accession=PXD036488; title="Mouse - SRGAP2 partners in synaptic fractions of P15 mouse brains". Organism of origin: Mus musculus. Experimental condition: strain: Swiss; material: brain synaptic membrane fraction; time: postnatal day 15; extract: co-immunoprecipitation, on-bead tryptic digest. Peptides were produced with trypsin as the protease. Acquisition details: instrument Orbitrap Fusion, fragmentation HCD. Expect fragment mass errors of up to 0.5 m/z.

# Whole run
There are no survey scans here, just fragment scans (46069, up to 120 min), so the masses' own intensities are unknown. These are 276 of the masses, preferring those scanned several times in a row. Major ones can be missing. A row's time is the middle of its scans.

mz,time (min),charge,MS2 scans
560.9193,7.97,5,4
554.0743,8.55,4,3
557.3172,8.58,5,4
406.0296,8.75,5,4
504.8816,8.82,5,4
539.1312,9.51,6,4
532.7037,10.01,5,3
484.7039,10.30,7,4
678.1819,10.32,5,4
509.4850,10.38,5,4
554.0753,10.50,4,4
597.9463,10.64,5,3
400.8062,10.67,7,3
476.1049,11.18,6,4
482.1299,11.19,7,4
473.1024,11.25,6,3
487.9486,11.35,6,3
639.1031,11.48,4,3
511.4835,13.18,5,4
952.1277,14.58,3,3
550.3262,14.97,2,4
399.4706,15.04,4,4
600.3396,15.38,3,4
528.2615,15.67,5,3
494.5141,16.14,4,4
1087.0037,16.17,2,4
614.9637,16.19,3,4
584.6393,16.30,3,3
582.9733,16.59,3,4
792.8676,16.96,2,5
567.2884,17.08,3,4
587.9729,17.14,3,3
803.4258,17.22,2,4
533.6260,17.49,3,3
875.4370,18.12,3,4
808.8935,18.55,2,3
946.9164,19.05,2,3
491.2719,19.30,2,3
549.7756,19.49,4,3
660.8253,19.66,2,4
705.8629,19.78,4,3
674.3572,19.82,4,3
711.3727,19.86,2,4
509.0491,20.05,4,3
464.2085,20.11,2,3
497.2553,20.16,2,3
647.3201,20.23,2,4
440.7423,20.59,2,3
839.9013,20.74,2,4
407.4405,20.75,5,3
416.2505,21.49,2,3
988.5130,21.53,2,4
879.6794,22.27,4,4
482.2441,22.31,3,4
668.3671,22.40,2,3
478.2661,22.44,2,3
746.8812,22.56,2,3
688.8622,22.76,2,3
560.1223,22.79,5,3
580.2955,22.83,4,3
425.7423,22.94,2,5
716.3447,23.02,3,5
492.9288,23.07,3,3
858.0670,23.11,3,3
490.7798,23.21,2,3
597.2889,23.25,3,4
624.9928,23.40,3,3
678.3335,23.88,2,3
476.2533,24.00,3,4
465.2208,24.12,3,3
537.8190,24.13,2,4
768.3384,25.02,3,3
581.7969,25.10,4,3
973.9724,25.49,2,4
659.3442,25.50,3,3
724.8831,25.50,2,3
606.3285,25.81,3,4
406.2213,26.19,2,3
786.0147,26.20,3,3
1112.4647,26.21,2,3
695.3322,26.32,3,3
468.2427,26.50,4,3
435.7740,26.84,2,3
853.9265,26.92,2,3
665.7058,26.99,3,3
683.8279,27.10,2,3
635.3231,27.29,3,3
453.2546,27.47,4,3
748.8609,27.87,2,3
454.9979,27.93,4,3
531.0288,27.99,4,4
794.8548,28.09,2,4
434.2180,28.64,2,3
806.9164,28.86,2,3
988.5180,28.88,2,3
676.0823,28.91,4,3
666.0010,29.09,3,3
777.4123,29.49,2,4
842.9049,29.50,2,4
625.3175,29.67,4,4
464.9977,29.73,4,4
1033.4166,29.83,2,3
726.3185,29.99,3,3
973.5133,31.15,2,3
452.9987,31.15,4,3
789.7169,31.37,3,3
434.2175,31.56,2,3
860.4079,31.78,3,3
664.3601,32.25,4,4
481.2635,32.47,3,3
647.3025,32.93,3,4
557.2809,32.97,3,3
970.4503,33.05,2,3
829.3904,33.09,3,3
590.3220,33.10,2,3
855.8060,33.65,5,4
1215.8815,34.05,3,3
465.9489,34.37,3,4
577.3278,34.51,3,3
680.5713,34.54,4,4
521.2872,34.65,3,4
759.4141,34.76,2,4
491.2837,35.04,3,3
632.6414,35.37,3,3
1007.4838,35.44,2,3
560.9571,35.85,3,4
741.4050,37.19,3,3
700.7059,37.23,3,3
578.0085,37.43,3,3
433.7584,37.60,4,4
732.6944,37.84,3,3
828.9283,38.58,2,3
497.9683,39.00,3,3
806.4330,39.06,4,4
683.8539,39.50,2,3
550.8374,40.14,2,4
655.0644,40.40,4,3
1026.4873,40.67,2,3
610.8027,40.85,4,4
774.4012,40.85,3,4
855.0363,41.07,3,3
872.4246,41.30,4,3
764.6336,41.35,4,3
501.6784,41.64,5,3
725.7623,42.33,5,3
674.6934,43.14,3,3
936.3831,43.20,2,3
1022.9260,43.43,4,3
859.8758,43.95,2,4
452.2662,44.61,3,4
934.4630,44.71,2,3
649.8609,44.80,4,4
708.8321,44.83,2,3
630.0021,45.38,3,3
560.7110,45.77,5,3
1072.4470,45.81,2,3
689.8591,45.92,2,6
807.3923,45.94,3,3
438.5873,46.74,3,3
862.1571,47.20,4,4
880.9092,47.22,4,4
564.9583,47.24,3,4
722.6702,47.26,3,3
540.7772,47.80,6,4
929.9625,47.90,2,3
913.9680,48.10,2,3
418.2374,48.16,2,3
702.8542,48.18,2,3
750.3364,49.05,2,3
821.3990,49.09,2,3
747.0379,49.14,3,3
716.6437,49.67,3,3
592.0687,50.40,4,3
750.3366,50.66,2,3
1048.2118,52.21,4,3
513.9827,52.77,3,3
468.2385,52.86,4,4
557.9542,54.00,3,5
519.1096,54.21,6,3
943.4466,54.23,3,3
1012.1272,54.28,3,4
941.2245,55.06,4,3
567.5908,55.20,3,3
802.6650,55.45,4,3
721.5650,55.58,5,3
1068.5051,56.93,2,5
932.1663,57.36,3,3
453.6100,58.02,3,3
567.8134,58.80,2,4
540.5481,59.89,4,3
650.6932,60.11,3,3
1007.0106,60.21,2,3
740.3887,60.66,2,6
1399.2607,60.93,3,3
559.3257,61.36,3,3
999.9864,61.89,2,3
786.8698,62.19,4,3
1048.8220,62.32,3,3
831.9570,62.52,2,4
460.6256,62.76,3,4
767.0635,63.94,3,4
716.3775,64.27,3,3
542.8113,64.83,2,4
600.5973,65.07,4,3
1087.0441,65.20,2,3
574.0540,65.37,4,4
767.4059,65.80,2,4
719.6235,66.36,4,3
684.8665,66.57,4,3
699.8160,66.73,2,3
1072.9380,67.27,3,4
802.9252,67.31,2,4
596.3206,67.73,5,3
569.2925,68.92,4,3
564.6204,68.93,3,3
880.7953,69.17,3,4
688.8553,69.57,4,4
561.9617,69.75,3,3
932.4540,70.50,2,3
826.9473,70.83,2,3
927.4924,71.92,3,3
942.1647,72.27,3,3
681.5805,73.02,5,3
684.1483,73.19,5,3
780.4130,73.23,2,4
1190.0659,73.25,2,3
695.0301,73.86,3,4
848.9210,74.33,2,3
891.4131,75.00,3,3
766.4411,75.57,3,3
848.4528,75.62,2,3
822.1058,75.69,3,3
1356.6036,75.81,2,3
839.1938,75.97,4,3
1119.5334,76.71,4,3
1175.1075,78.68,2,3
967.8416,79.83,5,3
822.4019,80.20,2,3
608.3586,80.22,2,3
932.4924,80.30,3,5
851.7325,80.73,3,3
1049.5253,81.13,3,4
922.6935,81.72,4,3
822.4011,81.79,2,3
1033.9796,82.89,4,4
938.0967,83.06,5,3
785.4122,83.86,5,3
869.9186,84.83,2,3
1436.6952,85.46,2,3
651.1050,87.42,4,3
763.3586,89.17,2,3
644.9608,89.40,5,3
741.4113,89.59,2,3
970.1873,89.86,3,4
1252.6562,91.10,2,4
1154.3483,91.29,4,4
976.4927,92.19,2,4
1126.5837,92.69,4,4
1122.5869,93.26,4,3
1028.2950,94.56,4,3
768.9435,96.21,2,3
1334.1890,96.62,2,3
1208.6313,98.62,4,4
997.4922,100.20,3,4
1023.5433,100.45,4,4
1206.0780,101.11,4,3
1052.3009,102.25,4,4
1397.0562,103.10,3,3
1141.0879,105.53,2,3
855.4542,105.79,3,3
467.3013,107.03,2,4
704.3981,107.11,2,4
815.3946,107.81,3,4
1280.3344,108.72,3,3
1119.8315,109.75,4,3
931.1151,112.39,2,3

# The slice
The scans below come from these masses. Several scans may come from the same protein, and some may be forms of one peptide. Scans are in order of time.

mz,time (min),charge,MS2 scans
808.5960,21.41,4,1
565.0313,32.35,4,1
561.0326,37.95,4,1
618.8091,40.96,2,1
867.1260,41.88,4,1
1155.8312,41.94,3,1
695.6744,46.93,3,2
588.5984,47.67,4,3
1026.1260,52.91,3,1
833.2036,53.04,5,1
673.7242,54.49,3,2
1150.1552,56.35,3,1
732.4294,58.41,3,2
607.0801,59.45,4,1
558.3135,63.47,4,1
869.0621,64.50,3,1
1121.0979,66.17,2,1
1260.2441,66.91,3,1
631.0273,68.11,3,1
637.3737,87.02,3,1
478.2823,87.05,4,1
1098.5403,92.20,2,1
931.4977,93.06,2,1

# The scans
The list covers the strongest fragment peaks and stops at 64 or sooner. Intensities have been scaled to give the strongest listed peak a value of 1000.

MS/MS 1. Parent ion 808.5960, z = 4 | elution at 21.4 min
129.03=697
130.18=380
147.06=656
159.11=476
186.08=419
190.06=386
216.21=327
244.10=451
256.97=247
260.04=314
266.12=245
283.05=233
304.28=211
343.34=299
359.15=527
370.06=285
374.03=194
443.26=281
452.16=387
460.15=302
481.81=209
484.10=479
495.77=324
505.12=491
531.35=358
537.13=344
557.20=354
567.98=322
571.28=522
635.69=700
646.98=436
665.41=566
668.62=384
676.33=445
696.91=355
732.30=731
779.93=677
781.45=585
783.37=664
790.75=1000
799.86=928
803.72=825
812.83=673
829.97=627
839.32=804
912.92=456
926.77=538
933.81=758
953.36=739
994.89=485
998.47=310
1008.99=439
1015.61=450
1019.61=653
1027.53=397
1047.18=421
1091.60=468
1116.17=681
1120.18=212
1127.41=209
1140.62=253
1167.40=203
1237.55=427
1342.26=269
Best match: unknown

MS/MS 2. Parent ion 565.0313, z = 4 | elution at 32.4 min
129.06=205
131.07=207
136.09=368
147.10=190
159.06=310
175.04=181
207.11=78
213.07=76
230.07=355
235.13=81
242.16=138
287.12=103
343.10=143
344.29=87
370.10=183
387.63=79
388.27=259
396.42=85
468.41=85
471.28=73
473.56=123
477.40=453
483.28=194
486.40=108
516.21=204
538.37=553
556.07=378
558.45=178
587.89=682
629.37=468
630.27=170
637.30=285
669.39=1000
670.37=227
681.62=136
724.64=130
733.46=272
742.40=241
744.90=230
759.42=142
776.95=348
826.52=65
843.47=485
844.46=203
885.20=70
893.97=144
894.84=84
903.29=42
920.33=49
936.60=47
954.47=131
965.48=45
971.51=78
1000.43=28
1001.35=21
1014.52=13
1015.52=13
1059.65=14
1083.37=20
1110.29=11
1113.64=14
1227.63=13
Best match: TQLQSFSQYVENRPEM[Oxidation]KR [secure]
Source protein: EH domain-binding protein 1 (Ehbp1, Q69ZW3)
Ion assignments: 136.09 (imm(Y)) | 175.04 (y1) | 213.07 (b2-NH3) | 230.07 (b2) | 343.10 (b3) | 471.28 (b4) | 538.37 (y8^2+) | 558.45 (b5) | 587.89 (y9^2+) | 669.39 (y10^2+) | 733.46 (y11^2+) | 776.95 (y12^2+) | 885.20 (y14-H2O^2+) | 893.97 (y14^2+) | 903.29 (b8-NH3) | 920.33 (b8) | 1083.37 (b9)

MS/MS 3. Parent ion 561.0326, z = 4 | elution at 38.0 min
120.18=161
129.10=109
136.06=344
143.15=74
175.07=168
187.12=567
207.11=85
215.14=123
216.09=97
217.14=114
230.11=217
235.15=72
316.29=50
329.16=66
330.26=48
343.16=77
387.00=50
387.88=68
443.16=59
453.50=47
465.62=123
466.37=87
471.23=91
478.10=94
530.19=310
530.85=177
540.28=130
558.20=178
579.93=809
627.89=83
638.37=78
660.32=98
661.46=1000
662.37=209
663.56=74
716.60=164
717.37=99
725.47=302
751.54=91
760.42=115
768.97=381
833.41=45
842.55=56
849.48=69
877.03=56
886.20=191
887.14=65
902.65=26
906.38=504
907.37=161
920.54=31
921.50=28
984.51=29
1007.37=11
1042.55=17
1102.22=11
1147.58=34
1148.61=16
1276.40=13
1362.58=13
Compared with scan 2, the neutral mass is about 15.99 Da lighter. The peaks in common include scan 2's b2, b3, b4, b5, b8 and y1. Shifted by that mass, divided by the ion's charge: that scan's y9^2+ to 579.93, y10^2+ to 661.46, y11^2+ to 725.47, y12^2+ to 768.97, y14^2+ to 886.20.
Best match: TQLQSFSQYVENRPEMKR [secure]
Source protein: EH domain-binding protein 1 (Ehbp1, Q69ZW3)
Ion assignments: 120.18 (imm(F)) | 136.06 (imm(Y)) | 175.07 (y1) | 230.11 (b2) | 343.16 (b3) | 387.00 (y9^3+) | 443.16 (a4) | 465.62 (y7^2+) | 471.23 (b4) | 478.10 (y11-H2O^3+) | 530.19 (y8^2+ or a5) | 540.28 (b5-H2O) | 558.20 (b5) | 579.93 (y9^2+) | 660.32 (y5) | 661.46 (y10^2+) | 716.60 (y11-H2O^2+) | 725.47 (y11^2+) | 768.97 (y12^2+) | 833.41 (y13-H2O^2+) | 842.55 (y13^2+) | 877.03 (y14-H2O^2+) | 886.20 (y14^2+) | 920.54 (b8)

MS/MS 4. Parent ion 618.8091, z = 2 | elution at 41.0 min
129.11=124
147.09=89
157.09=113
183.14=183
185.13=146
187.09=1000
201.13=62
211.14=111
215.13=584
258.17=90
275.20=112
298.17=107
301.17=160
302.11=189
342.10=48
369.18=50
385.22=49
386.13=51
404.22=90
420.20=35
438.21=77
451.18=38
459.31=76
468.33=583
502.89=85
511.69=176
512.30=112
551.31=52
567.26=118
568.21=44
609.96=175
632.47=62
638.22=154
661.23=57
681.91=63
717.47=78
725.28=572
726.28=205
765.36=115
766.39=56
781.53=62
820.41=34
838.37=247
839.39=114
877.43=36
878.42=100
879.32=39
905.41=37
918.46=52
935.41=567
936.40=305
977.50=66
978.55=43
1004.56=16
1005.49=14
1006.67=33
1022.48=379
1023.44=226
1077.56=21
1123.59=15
Best match: DVSPLSAYEQK [secure]
Source protein: EH domain-binding protein 1 (Ehbp1, Q69ZW3)
Ion assignments: 129.11 (y1-H2O) | 147.09 (y1) | 187.09 (a2) | 215.13 (b2) | 258.17 (y2-NH3) | 275.20 (y2) | 302.11 (b3) | 386.13 (y3-H2O) | 404.22 (y3) | 459.31 (y8-H2O^2+) | 468.33 (y8^2+) | 502.89 (y9-H2O^2+) | 511.69 (y9^2+) | 512.30 (b5) | 567.26 (y4) | 568.21 (y4 13C) | 609.96 (precursor-H2O^2+) | 638.22 (y5) | 725.28 (y6) | 726.28 (y6 13C) | 820.41 (y7-H2O) | 838.37 (y7) | 839.39 (y7 13C) | 918.46 (y8-NH3) | 935.41 (y8) | 936.40 (y8 13C) | 1004.56 (y9-H2O) | 1022.48 (y9) | 1023.44 (y9 13C)

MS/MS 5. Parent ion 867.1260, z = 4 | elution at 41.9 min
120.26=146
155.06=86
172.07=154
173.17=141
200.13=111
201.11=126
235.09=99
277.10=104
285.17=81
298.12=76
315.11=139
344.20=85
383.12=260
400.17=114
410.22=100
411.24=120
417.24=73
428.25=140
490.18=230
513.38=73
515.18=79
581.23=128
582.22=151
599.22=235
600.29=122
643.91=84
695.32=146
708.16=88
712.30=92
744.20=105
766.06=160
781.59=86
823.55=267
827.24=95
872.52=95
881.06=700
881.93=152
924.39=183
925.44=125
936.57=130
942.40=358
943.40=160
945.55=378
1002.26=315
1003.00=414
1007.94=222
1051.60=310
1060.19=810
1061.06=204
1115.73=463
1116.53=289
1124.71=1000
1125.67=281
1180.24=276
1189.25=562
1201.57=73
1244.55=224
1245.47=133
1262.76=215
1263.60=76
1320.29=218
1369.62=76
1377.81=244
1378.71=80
Best match: QADIGNLDDFEEDNEDDDENRVNQEEKAAK [secure]
Source protein: EH domain-binding protein 1 (Ehbp1, Q69ZW3)
Ion assignments: 120.26 (imm(F)) | 172.07 (a2) | 200.13 (b2) | 201.11 (y2-NH3) | 298.12 (b3-NH3) | 315.11 (b3) | 400.17 (y4-NH3 or a4) | 410.22 (b4-H2O) | 411.24 (b4-NH3) | 417.24 (y4) | 428.25 (b4) | 581.23 (b6-H2O) | 599.22 (b6) | 600.29 (b6 13C) | 643.91 (y11^2+) | 695.32 (b7-NH3) | 712.30 (b7) | 766.06 (y13^2+) | 823.55 (y14^2+) | 827.24 (b8) | 881.06 (y15^2+) | 924.39 (b9-H2O) | 936.57 (y16-H2O^2+) | 942.40 (b9) | 943.40 (b9 13C) | 945.55 (y16^2+) | 1002.26 (y17^2+) | 1060.19 (y18^2+) | 1115.73 (y19-H2O^2+) | 1124.71 (y19^2+) | 1189.25 (y20^2+) | 1201.57 (b11-NH3) | 1262.76 (y21^2+) | 1320.29 (y22^2+) | 1377.81 (y23^2+)

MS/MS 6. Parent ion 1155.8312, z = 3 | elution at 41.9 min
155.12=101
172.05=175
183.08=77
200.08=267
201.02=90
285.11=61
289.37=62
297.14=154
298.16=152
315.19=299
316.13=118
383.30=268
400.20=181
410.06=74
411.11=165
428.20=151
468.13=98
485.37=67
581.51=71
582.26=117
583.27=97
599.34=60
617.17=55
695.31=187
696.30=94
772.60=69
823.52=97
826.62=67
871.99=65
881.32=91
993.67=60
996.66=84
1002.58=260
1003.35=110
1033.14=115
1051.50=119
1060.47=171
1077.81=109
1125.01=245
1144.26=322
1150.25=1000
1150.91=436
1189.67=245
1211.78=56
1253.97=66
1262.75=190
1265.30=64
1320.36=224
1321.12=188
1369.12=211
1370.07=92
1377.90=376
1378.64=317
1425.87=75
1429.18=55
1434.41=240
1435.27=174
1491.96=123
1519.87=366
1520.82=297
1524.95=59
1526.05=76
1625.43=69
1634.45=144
Same neutral mass as scan 5, in a different charge state and at about the same time. Recurring here: that scan's b4, b6, y14^2+, y15^2+, y17^2+, y21^2+, y22^2+ and y23^2+.
Best match: QADIGNLDDFEEDNEDDDENRVNQEEKAAK [probable]
Source protein: EH domain-binding protein 1 (Ehbp1, Q69ZW3)
Ion assignments: 172.05 (a2) | 183.08 (b2-NH3) | 200.08 (b2) | 289.37 (y3) | 297.14 (b3-H2O) | 315.19 (b3) | 400.20 (y4-NH3 or a4) | 410.06 (b4-H2O) | 411.11 (b4-NH3) | 428.20 (b4) | 468.13 (b5-NH3) | 485.37 (b5) | 582.26 (b6-NH3) | 599.34 (b6) | 695.31 (b7-NH3) | 696.30 (b7-NH3 13C) | 823.52 (y14^2+) | 871.99 (y15-H2O^2+) | 881.32 (y15^2+) | 993.67 (y17-H2O^2+) | 1002.58 (y17^2+) | 1150.25 (precursor-H2O^3+) | 1262.75 (y21^2+) | 1320.36 (y22^2+) | 1377.90 (y23^2+) | 1434.41 (y24^2+) | 1519.87 (y26^2+) | 1524.95 (b26^2+)

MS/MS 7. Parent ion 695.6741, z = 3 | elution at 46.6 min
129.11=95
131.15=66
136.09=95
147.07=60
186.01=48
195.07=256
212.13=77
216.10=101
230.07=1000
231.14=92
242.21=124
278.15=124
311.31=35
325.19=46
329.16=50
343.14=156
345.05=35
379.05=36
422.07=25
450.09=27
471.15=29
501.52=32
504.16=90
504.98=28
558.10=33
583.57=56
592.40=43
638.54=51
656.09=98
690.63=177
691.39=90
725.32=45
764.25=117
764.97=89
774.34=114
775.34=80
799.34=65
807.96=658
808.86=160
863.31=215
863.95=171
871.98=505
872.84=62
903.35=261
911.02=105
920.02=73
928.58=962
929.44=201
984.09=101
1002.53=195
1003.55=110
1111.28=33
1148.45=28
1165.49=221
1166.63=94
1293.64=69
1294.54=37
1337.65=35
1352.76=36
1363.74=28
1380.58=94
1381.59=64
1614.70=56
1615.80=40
Against scan 3, this peptide measures about 156.10 Da lighter. Recurring here: scan 3's b2, b3, b4 and b5. Shifted by that mass, divided by the ion's charge: that scan's y5 to 504.16 (y4 here), y12^2+ to 690.63 (y11^2+ here), y13^2+ to 764.25 (y12^2+ here), y14^2+ to 807.96 (y13^2+ here).
Best match: TQLQSFSQYVENRPEMK [secure]
Source protein: EH domain-binding protein 1 (Ehbp1, Q69ZW3)
Ion assignments: 129.11 (y1-H2O) | 136.09 (imm(Y)) | 147.07 (y1) | 212.13 (b2-H2O) | 230.07 (b2) | 278.15 (y2) | 325.19 (b3-H2O) | 343.14 (b3) | 471.15 (b4) | 504.16 (y4) | 504.98 (y4 13C) | 558.10 (b5) | 656.09 (b11^2+ or y16-H2O^3+) | 690.63 (y11^2+) | 764.25 (y12^2+) | 774.34 (y6) | 807.96 (y13^2+) | 863.31 (y14-NH3^2+ or y14-H2O^2+) | 871.98 (y14^2+) | 903.35 (y7) | 928.58 (y15^2+) | 1002.53 (y8) | 1003.55 (y8 13C) | 1165.49 (y9) | 1166.63 (y9 13C) | 1380.58 (y11) | 1381.59 (y11 13C) | 1614.70 (y13) | 1615.80 (y13 13C)

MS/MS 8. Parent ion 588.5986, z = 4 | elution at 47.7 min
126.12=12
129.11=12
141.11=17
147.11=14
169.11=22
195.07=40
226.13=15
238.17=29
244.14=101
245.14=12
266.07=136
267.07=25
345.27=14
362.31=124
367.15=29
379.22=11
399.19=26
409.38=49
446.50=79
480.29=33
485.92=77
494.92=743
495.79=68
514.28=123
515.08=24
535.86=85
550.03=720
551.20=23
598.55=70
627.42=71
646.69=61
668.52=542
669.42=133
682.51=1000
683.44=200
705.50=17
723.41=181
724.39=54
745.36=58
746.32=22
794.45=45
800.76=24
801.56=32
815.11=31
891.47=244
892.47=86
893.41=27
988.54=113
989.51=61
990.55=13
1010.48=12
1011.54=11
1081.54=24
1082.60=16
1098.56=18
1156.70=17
Best match: RRAPAPPAPLAPPAPPAPPALTPK [secure]
Source protein: EH domain-binding protein 1 (Ehbp1, Q69ZW3)
Ion assignments: 244.14 (y2) | 362.31 (y7^2+) | 367.15 (b3-NH3) | 409.38 (b8^2+) | 446.50 (y9^2+) | 494.92 (y10^2+) | 550.03 (b11^2+) | 598.55 (b12^2+) | 627.42 (y13^2+) | 682.51 (b14^2+) | 723.41 (y7) | 724.39 (y7 13C) | 794.45 (y8) | 815.11 (b17^2+) | 891.47 (y9) | 892.47 (y9 13C) | 988.54 (y10) | 989.51 (y10 13C) | 1081.54 (b11-NH3) | 1082.60 (b11-NH3 13C) | 1156.70 (y12)

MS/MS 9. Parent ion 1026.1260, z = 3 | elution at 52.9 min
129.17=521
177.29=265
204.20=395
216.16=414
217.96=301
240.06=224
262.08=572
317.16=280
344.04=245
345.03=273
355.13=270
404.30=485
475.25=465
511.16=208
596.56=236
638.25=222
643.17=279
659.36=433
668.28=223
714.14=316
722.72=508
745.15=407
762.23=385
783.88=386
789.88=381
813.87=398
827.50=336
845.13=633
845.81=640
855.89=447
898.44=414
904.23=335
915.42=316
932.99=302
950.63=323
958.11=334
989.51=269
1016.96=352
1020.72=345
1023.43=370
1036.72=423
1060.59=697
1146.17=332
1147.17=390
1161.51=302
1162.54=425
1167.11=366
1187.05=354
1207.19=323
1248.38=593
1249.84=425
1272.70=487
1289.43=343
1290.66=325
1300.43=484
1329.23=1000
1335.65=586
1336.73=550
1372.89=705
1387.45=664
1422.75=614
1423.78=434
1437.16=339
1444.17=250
Best match: SQQS[Phospho]SARTSGSDDPGLSSSTDSAQALASLGK [uncertain]; else SQQSSARTSGS[Phospho]DDPGLSSSTDSAQALASLGK [outside chance]; else SQQSS[Phospho]ARTSGSDDPGLSSSTDSAQALASLGK [outside chance]; else SQQSSARTS[Phospho]GSDDPGLSSSTDSAQALASLGK [outside chance]
Source protein: EH domain-binding protein 1 (Ehbp1, Q69ZW3)
Ion assignments for the first candidate: 204.20 (y2) | 216.16 (b2) | 317.16 (y3) | 344.04 (b3) | 404.30 (y4) | 475.25 (y5) | 511.16 (b4) | 659.36 (y7) | 668.28 (y14^2+) | 845.81 (y18^2+) | 1060.59 (y11) | 1161.51 (y12) | 1335.65 (y14) | 1336.73 (y14 13C) | 1387.45 (b13) | 1422.75 (y15) | 1423.78 (y15 13C) | 1437.16 (b29^2+)

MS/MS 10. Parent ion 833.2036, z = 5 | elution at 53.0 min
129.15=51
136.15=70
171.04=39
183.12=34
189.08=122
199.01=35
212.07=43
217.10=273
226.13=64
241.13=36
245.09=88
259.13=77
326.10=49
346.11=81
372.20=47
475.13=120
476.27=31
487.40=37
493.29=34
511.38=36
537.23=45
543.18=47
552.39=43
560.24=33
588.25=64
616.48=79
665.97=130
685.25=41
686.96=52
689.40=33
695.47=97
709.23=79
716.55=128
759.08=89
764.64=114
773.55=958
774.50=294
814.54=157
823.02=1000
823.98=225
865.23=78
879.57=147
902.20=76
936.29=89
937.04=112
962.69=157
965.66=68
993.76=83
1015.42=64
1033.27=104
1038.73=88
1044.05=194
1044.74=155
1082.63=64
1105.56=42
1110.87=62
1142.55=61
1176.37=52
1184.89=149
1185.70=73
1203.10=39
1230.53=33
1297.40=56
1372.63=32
Best match: SEEELDESNPFYEPKPTSPNNLVNTVQEGETERRVK [secure]
Source protein: EH domain-binding protein 1 (Ehbp1, Q69ZW3)
Ion assignments: 129.15 (y1-H2O) | 136.15 (imm(Y)) | 189.08 (a2) | 199.01 (b2-H2O) | 217.10 (b2) | 346.11 (b3) | 475.13 (b4) | 476.27 (b4 13C) | 552.39 (y9^2+) | 560.24 (a5) | 588.25 (b5) | 616.48 (y10^2+) | 665.97 (y11^2+) | 685.25 (b6-H2O) | 716.55 (y12^2+) | 773.55 (y13^2+) | 823.02 (y14^2+) | 879.57 (y15^2+) | 962.69 (y25^3+) | 993.76 (y17^2+) | 1015.42 (b9-H2O) | 1033.27 (b9 or y18-H2O^2+) | 1044.05 (y27^3+) | 1184.89 (y21^2+) | 1203.10 (b21^2+) | 1297.40 (y23^2+)

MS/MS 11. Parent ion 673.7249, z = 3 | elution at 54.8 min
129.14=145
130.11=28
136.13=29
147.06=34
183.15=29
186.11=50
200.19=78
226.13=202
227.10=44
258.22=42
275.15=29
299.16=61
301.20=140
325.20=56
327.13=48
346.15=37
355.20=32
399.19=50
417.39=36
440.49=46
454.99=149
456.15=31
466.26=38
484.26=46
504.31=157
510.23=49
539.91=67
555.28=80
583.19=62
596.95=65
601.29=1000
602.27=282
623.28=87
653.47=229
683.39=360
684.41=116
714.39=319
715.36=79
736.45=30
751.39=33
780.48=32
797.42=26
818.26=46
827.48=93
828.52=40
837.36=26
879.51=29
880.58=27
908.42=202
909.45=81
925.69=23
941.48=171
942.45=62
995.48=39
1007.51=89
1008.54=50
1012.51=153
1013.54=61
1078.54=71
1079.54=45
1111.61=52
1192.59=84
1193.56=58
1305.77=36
Best match: KLLEAQPQVANLLPSAAQK [secure]
Source protein: EH domain-binding protein 1 (Ehbp1, Q69ZW3)
Ion assignments: 129.14 (y1-H2O or y2-H2O^2+) | 147.06 (y1) | 275.15 (y2) | 301.20 (y6^2+) | 327.13 (a3) | 346.15 (y3) | 355.20 (b3) | 399.19 (y4-H2O) | 454.99 (b8^2+) | 466.26 (b4-H2O) | 484.26 (b4) | 504.31 (y5 or b9^2+) | 539.91 (b10^2+) | 555.28 (b5) | 583.19 (y6-H2O) | 596.95 (b11^2+) | 601.29 (y6) | 602.27 (y6 13C) | 653.47 (b12^2+) | 683.39 (b6) | 684.41 (b6 13C) | 714.39 (y7) | 715.36 (y7 13C) | 780.48 (b7) | 827.48 (y8) | 837.36 (b16^2+) | 908.42 (b8) | 909.45 (b8 13C) | 941.48 (y9) | 942.45 (y9 13C) | 995.48 (y10-NH3) | 1007.51 (b9) | 1008.54 (b9 13C) | 1012.51 (y10) | 1013.54 (y10 13C) | 1078.54 (b10) | 1079.54 (b10 13C) | 1111.61 (y11) | 1192.59 (b11) | 1193.56 (b11 13C) | 1305.77 (b12)

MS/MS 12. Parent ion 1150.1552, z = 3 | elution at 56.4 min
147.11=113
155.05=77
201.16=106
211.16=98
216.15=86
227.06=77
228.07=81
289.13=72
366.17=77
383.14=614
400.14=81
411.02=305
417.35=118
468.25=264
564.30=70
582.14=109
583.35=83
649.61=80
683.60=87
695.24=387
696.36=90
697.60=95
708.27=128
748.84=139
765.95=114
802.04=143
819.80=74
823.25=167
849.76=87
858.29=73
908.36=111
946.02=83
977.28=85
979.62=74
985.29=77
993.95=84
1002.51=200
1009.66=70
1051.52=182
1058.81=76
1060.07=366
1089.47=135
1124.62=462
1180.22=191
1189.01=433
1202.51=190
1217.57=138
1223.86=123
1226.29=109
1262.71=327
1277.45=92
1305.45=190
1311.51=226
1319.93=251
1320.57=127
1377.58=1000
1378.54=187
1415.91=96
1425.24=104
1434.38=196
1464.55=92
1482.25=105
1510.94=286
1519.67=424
Compared with scan 6, this peptide measures about 17.03 Da lighter. Shared peaks include scan 6's y3, y14^2+, y17^2+, y21^2+, y22^2+, y23^2+, y24^2+ and y26^2+. Moved by the same mass: that scan's b4 to 411.02, b5 to 468.25, b6 to 582.14.
Best match: [Gln->pyro-Glu]-QADIGNLDDFEEDNEDDDENRVNQEEKAAK [secure]
Source protein: EH domain-binding protein 1 (Ehbp1, Q69ZW3)
Ion assignments: 147.11 (y1) | 155.05 (a2) | 289.13 (y3) | 383.14 (a4) | 400.14 (y4-NH3) | 411.02 (b4) | 417.35 (y4) | 468.25 (b5) | 564.30 (b6-H2O) | 582.14 (b6) | 695.24 (b7) | 696.36 (b7 13C) | 708.27 (y12^2+) | 765.95 (y13^2+) | 823.25 (y14^2+) | 908.36 (b9-NH3) | 1002.51 (y17^2+) | 1060.07 (y18^2+) | 1089.47 (y28^3+) | 1124.62 (y19^2+) | 1189.01 (y20^2+) | 1262.71 (y21^2+) | 1319.93 (y22^2+) | 1377.58 (y23^2+) | 1425.24 (y24-H2O^2+) | 1434.38 (y24^2+) | 1482.25 (y25-H2O^2+) | 1519.67 (y26^2+)

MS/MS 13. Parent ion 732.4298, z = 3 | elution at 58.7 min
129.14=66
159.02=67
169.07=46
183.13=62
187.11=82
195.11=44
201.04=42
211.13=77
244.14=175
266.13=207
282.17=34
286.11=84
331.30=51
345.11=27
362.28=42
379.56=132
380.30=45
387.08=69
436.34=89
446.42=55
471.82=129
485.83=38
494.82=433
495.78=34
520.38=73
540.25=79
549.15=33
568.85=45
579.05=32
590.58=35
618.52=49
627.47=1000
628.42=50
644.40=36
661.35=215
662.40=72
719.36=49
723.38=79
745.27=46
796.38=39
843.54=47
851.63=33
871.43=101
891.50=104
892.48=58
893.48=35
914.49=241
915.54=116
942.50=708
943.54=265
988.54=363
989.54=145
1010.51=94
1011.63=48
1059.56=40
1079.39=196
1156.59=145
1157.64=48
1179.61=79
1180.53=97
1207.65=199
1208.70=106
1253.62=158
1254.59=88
Relative to scan 8, the neutral mass is about 156.10 Da lighter. Recurring here: that scan's y7, y7^2+, y9, y9^2+, y10, y10^2+, y12 and y13^2+. Shifted by that mass, divided by the ion's charge: scan 8's b8^2+ to 331.30 (b7^2+ here), b11^2+ to 471.82 (b10^2+ here), b12^2+ to 520.38 (b11^2+ here).
Best match: RAPAPPAPLAPPAPPAPPALTPK [secure]
Source protein: EH domain-binding protein 1 (Ehbp1, Q69ZW3)
Ion assignments: 211.13 (b2-NH3) | 244.14 (y2) | 331.30 (b7^2+) | 345.11 (y3) | 362.28 (y7^2+) | 379.56 (b8^2+) | 436.34 (b9^2+) | 446.42 (y9^2+) | 471.82 (b10^2+) | 494.82 (y10^2+) | 520.38 (b11^2+) | 568.85 (b12^2+) | 579.05 (y12^2+) | 627.47 (y13^2+) | 661.35 (b7) | 662.40 (b7 13C) | 719.36 (y15^2+) | 723.38 (y7) | 871.43 (b9) | 891.50 (y9) | 892.48 (y9 13C) | 914.49 (a10) | 942.50 (b10) | 943.54 (b10 13C) | 988.54 (y10) | 989.54 (y10 13C) | 1059.56 (y11) | 1156.59 (y12) | 1157.64 (y12 13C) | 1207.65 (b13) | 1208.70 (b13 13C) | 1253.62 (y13) | 1254.59 (y13 13C)

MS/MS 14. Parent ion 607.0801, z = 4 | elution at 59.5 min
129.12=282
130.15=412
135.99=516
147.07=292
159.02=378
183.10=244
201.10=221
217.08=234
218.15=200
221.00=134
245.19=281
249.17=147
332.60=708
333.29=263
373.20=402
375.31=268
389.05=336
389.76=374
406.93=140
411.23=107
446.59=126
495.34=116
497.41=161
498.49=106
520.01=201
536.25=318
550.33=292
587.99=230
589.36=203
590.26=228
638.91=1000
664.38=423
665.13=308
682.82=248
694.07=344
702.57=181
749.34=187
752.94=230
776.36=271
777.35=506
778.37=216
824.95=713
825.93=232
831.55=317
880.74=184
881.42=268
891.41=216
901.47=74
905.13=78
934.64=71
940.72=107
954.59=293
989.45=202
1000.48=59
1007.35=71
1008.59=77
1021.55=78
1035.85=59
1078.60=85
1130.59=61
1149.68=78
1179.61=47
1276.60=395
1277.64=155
Best match: ERLHQLPFQPTADELRFLSK [secure]
Source protein: Microtubule-associated serine/threonine-protein kinase 3 (Mast3, Q3U214)
Ion assignments: 129.12 (y1-H2O) | 147.07 (y1) | 217.08 (y2-NH3) | 332.60 (b5^2+) | 389.05 (b6^2+) | 536.25 (b4) | 550.33 (y14^3+) | 587.99 (y15^3+) | 590.26 (y10^2+) | 638.91 (y11^2+) | 664.38 (b5) | 694.07 (b17^3+ or y12-H2O^2+) | 749.34 (a6) | 776.36 (y13^2+) | 777.35 (b6) | 778.37 (b6 13C) | 824.95 (y14^2+) | 881.42 (y15^2+) | 989.45 (y8-H2O) | 1007.35 (y8) | 1021.55 (b8) | 1078.60 (y9) | 1149.68 (b9) | 1179.61 (y10) | 1276.60 (y11) | 1277.64 (y11 13C)

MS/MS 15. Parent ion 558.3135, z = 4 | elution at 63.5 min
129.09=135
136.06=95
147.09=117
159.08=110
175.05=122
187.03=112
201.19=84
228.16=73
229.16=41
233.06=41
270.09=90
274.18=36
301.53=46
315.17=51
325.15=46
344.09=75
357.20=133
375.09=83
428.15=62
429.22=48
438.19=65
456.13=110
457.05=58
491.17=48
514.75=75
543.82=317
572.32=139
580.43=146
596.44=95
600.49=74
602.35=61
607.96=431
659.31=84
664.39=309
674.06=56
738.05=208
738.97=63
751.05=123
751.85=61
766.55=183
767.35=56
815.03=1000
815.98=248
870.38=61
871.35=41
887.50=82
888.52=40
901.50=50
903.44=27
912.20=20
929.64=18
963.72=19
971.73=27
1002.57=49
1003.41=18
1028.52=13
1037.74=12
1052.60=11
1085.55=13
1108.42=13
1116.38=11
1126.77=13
Best match: SSLSVQPGFLADLNRTLQRK [secure]
Source protein: Ras association (RalGDS/AF-6) and pleckstrin homology domains 1 (Raph1, F2Z3U3)
Ion assignments: 129.09 (y1-H2O) | 147.09 (y1) | 175.05 (b2) | 270.09 (b3-H2O) | 357.20 (b4-H2O) | 375.09 (b4) | 456.13 (b5-H2O) | 514.75 (y8^2+) | 543.82 (y14^3+) | 572.32 (y9^2+) | 602.35 (b6) | 607.96 (y10^2+) | 664.39 (y11^2+) | 738.05 (y12^2+) | 766.55 (y13^2+) | 815.03 (y14^2+) | 903.44 (b9)

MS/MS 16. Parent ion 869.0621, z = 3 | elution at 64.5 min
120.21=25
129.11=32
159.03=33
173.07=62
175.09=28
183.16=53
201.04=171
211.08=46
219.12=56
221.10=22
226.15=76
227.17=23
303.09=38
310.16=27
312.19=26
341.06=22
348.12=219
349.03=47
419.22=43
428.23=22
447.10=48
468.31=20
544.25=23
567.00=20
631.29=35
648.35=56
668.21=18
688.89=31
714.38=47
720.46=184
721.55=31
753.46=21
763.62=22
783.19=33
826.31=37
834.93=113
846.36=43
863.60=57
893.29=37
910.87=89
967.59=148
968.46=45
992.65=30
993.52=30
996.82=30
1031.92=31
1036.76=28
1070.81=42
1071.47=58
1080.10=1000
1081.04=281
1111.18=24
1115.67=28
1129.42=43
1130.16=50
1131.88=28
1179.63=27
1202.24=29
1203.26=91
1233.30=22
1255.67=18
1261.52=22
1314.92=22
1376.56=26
Best match: AEFVPQLEAEDDTSYFDTRSER [secure]
Source protein: Microtubule-associated serine/threonine-protein kinase 3 (Mast3, Q3U214)
Ion assignments: 173.07 (a2) | 175.09 (y1) | 201.04 (b2) | 348.12 (b3) | 419.22 (a4) | 447.10 (b4) | 544.25 (b5) | 648.35 (y5) | 688.89 (y11^2+) | 720.46 (y18^3+) | 846.36 (y14^2+) | 910.87 (y15^2+) | 967.59 (y16^2+) | 1080.10 (y18^2+) | 1129.42 (y19^2+) | 1203.26 (y20^2+) | 1261.52 (y10) | 1376.56 (y11)

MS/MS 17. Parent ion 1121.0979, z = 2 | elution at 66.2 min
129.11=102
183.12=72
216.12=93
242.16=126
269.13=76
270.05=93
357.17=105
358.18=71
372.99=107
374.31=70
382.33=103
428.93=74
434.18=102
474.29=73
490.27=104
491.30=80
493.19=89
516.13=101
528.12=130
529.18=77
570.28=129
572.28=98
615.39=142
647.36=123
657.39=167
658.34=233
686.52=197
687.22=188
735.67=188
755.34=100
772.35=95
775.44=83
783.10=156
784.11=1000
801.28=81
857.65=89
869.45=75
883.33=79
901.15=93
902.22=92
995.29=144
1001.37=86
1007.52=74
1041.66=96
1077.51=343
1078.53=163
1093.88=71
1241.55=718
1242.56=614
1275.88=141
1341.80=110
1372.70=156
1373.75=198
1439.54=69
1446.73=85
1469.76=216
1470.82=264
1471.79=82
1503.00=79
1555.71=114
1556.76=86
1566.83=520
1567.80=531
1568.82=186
Best match: QIASQFPPPPTPPPVDSQPLK [secure]
Source protein: Ras association (RalGDS/AF-6) and pleckstrin homology domains 1 (Raph1, F2Z3U3)
Ion assignments: 129.11 (y1-H2O) | 242.16 (b2) | 357.17 (y3) | 528.12 (b5) | 572.28 (y5) | 647.36 (a6) | 657.39 (b6-H2O) | 658.34 (b6-NH3) | 687.22 (y6 or y13^2+) | 735.67 (y14^2+) | 755.34 (b7-NH3) | 772.35 (b7) | 784.11 (y15^2+) | 857.65 (y16^2+) | 869.45 (b8) | 883.33 (y8) | 1077.51 (y10) | 1078.53 (y10 13C) | 1372.70 (y13) | 1469.76 (y14) | 1566.83 (y15) | 1567.80 (y15 13C)

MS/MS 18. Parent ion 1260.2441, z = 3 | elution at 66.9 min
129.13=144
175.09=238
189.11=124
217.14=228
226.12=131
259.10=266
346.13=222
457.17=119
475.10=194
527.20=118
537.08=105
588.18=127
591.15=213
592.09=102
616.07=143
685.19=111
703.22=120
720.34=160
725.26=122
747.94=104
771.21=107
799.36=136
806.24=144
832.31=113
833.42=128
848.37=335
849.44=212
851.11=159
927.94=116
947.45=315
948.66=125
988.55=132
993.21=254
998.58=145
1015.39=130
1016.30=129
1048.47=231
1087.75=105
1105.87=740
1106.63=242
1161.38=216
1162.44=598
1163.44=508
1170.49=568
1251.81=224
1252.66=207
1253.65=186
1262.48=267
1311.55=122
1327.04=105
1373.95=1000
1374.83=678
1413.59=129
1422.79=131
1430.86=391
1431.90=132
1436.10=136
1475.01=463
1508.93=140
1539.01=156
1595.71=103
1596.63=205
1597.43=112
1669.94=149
Compared with scan 10, this peptide measures about 383.27 Da lighter. The peaks in common include that scan's b2, b3, b4 and b5. Moved by the same mass, divided by the ion's charge: scan 10's y21^2+ to 993.21 (y18^2+ here), y23^2+ to 1105.87 (y20^2+ here).
Best match: SEEELDESNPFYEPKPTSPNNLVNTVQEGETER [secure]
Source protein: EH domain-binding protein 1 (Ehbp1, Q69ZW3)
Ion assignments: 175.09 (y1) | 189.11 (a2) | 217.14 (b2) | 346.13 (b3) | 457.17 (b4-H2O) | 475.10 (b4) | 588.18 (b5) | 591.15 (y5) | 592.09 (y5 13C) | 685.19 (b6-H2O) | 703.22 (b6) | 720.34 (y6) | 832.31 (b7) | 848.37 (y7) | 849.44 (y7 13C) | 947.45 (y8) | 993.21 (y18^2+) | 1015.39 (b9-H2O) | 1048.47 (y9) | 1105.87 (y20^2+) | 1162.44 (y10) | 1163.44 (y10 13C) | 1170.49 (y21^2+) | 1251.81 (y22^2+) | 1373.95 (y24^2+) | 1430.86 (y25^2+) | 1539.01 (y27^2+) | 1596.63 (y28^2+)

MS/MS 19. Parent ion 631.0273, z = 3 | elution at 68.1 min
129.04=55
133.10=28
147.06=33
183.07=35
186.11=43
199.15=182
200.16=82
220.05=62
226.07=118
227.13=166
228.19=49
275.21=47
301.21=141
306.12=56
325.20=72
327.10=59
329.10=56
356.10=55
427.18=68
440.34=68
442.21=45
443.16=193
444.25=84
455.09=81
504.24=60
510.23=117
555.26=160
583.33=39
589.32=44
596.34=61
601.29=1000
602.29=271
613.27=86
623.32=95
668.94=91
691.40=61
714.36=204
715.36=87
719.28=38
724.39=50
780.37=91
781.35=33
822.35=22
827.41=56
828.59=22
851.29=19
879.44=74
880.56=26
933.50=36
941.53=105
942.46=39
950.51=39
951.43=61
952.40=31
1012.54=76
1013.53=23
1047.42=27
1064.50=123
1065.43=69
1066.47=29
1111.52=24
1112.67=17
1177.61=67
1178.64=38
Relative to scan 11, the neutral mass is about 128.09 Da lighter. Shared peaks include scan 11's y2, y6, y6^2+, y7, y8, y9, y10 and y11. Moved by the same mass: that scan's b3 to 227.13 (b2 here), b4 to 356.10 (b3 here), b5 to 427.18 (b4 here), b6 to 555.26 (b5 here), b8 to 780.37 (b7 here).
Best match: LLEAQPQVANLLPSAAQK [secure]
Source protein: EH domain-binding protein 1 (Ehbp1, Q69ZW3)
Ion assignments: 129.04 (y1-H2O) | 147.06 (y1) | 199.15 (a2) | 227.13 (b2) | 275.21 (y2) | 301.21 (y6^2+) | 329.10 (y3-NH3) | 356.10 (b3) | 427.18 (b4) | 504.24 (y5) | 555.26 (b5) | 583.33 (y6-H2O) | 589.32 (b11^2+) | 601.29 (y6) | 602.29 (y6 13C) | 668.94 (y13^2+) | 714.36 (y7) | 715.36 (y7 13C) | 780.37 (b7) | 781.35 (b7 13C) | 827.41 (y8) | 828.59 (y8 13C) | 879.44 (b8) | 880.56 (b8 13C) | 933.50 (b9-NH3) | 941.53 (y9) | 942.46 (y9 13C) | 950.51 (b9) | 1012.54 (y10) | 1013.53 (y10 13C) | 1064.50 (b10) | 1065.43 (b10 13C) | 1111.52 (y11) | 1112.67 (y11 13C) | 1177.61 (b11) | 1178.64 (b11 13C)

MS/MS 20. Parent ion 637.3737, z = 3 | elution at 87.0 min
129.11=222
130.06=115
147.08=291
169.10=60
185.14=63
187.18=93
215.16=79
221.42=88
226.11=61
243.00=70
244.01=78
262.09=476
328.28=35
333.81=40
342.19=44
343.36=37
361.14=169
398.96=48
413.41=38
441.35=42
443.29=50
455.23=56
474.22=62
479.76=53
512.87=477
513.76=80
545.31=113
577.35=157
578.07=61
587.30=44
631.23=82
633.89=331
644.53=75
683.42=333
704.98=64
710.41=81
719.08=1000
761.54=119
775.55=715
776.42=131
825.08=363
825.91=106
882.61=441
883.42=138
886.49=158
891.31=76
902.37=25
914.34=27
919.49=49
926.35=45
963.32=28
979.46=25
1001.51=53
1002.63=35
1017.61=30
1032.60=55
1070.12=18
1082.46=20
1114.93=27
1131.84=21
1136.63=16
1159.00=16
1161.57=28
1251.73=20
Best match: RREQLLLDELVALVDK [secure]
Source protein: EH domain-binding protein 1 (Ehbp1, Q69ZW3)
Ion assignments: 129.11 (a1 or y1-H2O) | 147.08 (y1) | 221.42 (b3^2+) | 244.01 (y2-H2O) | 262.09 (y2) | 361.14 (y3) | 455.23 (b7^2+) | 474.22 (y4) | 512.87 (b8^2+) | 545.31 (y5) | 577.35 (b9^2+) | 633.89 (b10^2+) | 683.42 (b5 or b11^2+) | 719.08 (b12^2+) | 775.55 (b13^2+) | 825.08 (b14^2+) | 882.61 (b15^2+) | 886.49 (y8) | 1001.51 (y9) | 1002.63 (y9 13C) | 1136.63 (b9-NH3)

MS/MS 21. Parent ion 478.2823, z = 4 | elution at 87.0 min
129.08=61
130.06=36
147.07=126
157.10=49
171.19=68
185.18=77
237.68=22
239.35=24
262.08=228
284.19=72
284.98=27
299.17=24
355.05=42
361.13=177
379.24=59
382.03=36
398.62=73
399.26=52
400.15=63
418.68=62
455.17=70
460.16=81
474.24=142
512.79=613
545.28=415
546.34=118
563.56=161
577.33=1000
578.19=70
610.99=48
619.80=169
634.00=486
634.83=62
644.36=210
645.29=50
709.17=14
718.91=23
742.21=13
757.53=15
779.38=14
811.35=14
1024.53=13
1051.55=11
The same neutral mass as scan 20, in a different charge state and at about the same time. The peaks in common include scan 20's b9^2+, b10^2+, b12^2+, y1, y2, y3, y4 and y5.
Best match: RREQLLLDELVALVDK [secure]
Source protein: EH domain-binding protein 1 (Ehbp1, Q69ZW3)
Ion assignments: 147.07 (y1) | 157.10 (b2^2+) | 237.68 (y4^2+) | 262.08 (y2) | 361.13 (y3) | 379.24 (y7^2+) | 398.62 (b6^2+) | 455.17 (b7^2+) | 474.24 (y4) | 512.79 (b8^2+) | 545.28 (y5) | 546.34 (y5 13C) | 577.33 (b9^2+) | 634.00 (b10^2+) | 644.36 (y6) | 645.29 (y6 13C) | 718.91 (b12^2+) | 757.53 (y7) | 1024.53 (b8)

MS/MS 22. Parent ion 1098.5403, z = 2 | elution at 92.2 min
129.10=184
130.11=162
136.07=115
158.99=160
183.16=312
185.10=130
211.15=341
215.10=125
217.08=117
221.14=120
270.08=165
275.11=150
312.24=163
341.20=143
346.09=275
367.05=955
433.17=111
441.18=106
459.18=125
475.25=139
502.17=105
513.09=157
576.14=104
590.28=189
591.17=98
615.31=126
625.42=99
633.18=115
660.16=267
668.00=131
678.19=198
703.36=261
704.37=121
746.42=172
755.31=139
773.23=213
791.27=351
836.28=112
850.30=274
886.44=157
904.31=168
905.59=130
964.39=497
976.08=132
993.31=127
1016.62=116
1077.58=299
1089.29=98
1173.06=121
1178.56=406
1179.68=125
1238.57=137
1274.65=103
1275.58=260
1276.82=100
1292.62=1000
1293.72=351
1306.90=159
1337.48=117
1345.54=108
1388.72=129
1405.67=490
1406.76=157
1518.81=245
Best match: SASSSEELINTLNFLDEAQK [secure]
Source protein: EH domain-binding protein 1 (Ehbp1, Q69ZW3)
Ion assignments: 158.99 (b2) | 275.11 (y2) | 346.09 (y3) | 475.25 (y4) | 590.28 (y5) | 591.17 (y5 13C) | 660.16 (b7-H2O) | 678.19 (b7) | 703.36 (y6 or y12^2+) | 773.23 (b8-H2O) | 791.27 (b8) | 850.30 (y7) | 886.44 (b9-H2O) | 904.31 (b9) | 964.39 (y8) | 976.08 (y17^2+) | 1077.58 (y9) | 1178.56 (y10) | 1179.68 (y10 13C) | 1275.58 (y11-NH3) | 1292.62 (y11) | 1293.72 (y11 13C) | 1405.67 (y12) | 1406.76 (y12 13C) | 1518.81 (y13)

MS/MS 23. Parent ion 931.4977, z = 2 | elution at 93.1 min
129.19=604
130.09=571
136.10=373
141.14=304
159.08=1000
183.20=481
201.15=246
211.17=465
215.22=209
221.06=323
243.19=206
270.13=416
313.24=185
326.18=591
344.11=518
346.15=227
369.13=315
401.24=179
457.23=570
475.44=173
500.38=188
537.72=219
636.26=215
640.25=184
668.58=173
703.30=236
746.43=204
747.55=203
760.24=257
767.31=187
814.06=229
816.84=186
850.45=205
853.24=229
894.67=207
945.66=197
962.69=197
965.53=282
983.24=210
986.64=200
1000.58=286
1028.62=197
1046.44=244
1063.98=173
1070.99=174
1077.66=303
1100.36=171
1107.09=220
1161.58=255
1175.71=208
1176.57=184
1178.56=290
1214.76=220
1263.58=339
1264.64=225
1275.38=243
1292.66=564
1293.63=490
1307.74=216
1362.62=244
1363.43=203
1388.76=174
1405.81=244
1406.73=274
Best match: ITELINTLNFLDEAQK [secure]
Source protein: a variant or close relative of EH domain-binding protein 1 (Ehbp1, Q69ZW3)
Ion assignments: 215.22 (b2) | 326.18 (b3-H2O) | 344.11 (b3) | 346.15 (y3) | 457.23 (b4) | 703.30 (y6) | 767.31 (b7-H2O) | 850.45 (y7) | 1077.66 (y9) | 1161.58 (y10-NH3) | 1178.56 (y10) | 1292.66 (y11) | 1293.63 (y11 13C) | 1405.81 (y12)

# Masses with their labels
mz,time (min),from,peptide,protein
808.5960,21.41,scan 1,not assigned,-
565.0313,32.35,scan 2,TQLQSFSQYVENRPEM[Oxidation]KR,Ehbp1
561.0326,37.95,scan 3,TQLQSFSQYVENRPEMKR,Ehbp1
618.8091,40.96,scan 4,DVSPLSAYEQK,Ehbp1
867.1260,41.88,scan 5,QADIGNLDDFEEDNEDDDENRVNQEEKAAK,Ehbp1
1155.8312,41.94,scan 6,QADIGNLDDFEEDNEDDDENRVNQEEKAAK,Ehbp1
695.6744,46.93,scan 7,TQLQSFSQYVENRPEMK,Ehbp1
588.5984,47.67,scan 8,RRAPAPPAPLAPPAPPAPPALTPK,Ehbp1
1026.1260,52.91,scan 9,SQQS[Phospho]SARTSGSDDPGLSSSTDSAQALASLGK (site uncertain),Ehbp1
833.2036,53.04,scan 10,SEEELDESNPFYEPKPTSPNNLVNTVQEGETERRVK,Ehbp1
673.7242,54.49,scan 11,KLLEAQPQVANLLPSAAQK,Ehbp1
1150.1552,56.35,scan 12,[Gln->pyro-Glu]-QADIGNLDDFEEDNEDDDENRVNQEEKAAK,Ehbp1
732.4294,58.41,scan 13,RAPAPPAPLAPPAPPAPPALTPK,Ehbp1
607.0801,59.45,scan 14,ERLHQLPFQPTADELRFLSK,Mast3
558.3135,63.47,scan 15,SSLSVQPGFLADLNRTLQRK,Raph1
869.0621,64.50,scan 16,AEFVPQLEAEDDTSYFDTRSER,Mast3
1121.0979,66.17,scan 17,QIASQFPPPPTPPPVDSQPLK,Raph1
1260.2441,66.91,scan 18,SEEELDESNPFYEPKPTSPNNLVNTVQEGETER,Ehbp1
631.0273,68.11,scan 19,LLEAQPQVANLLPSAAQK,Ehbp1
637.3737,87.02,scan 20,RREQLLLDELVALVDK,Ehbp1
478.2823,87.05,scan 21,RREQLLLDELVALVDK,Ehbp1
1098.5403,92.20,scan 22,SASSSEELINTLNFLDEAQK,Ehbp1
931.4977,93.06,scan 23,ITELINTLNFLDEAQK,a variant or close relative of Ehbp1

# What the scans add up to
- Scans 2, 3, 4, 5, 6, 7, 8, 9, 10, 11, 12, 13, 18, 19, 20, 21, 22 and 23: 14 peptides of EH domain-binding protein 1 (Ehbp1, Q69ZW3) or of its close relatives.
- Scans 14 and 16: 2 peptides of Microtubule-associated serine/threonine-protein kinase 3 (Mast3, Q3U214). These scans cover residues 133-152 and 675-696 of its 1321 residues.
- Scans 15 and 17: 2 peptides of Ras association (RalGDS/AF-6) and pleckstrin homology domains 1 (Raph1, F2Z3U3). These scans cover residues 869-889 and 1172-1191 of its 1266 residues.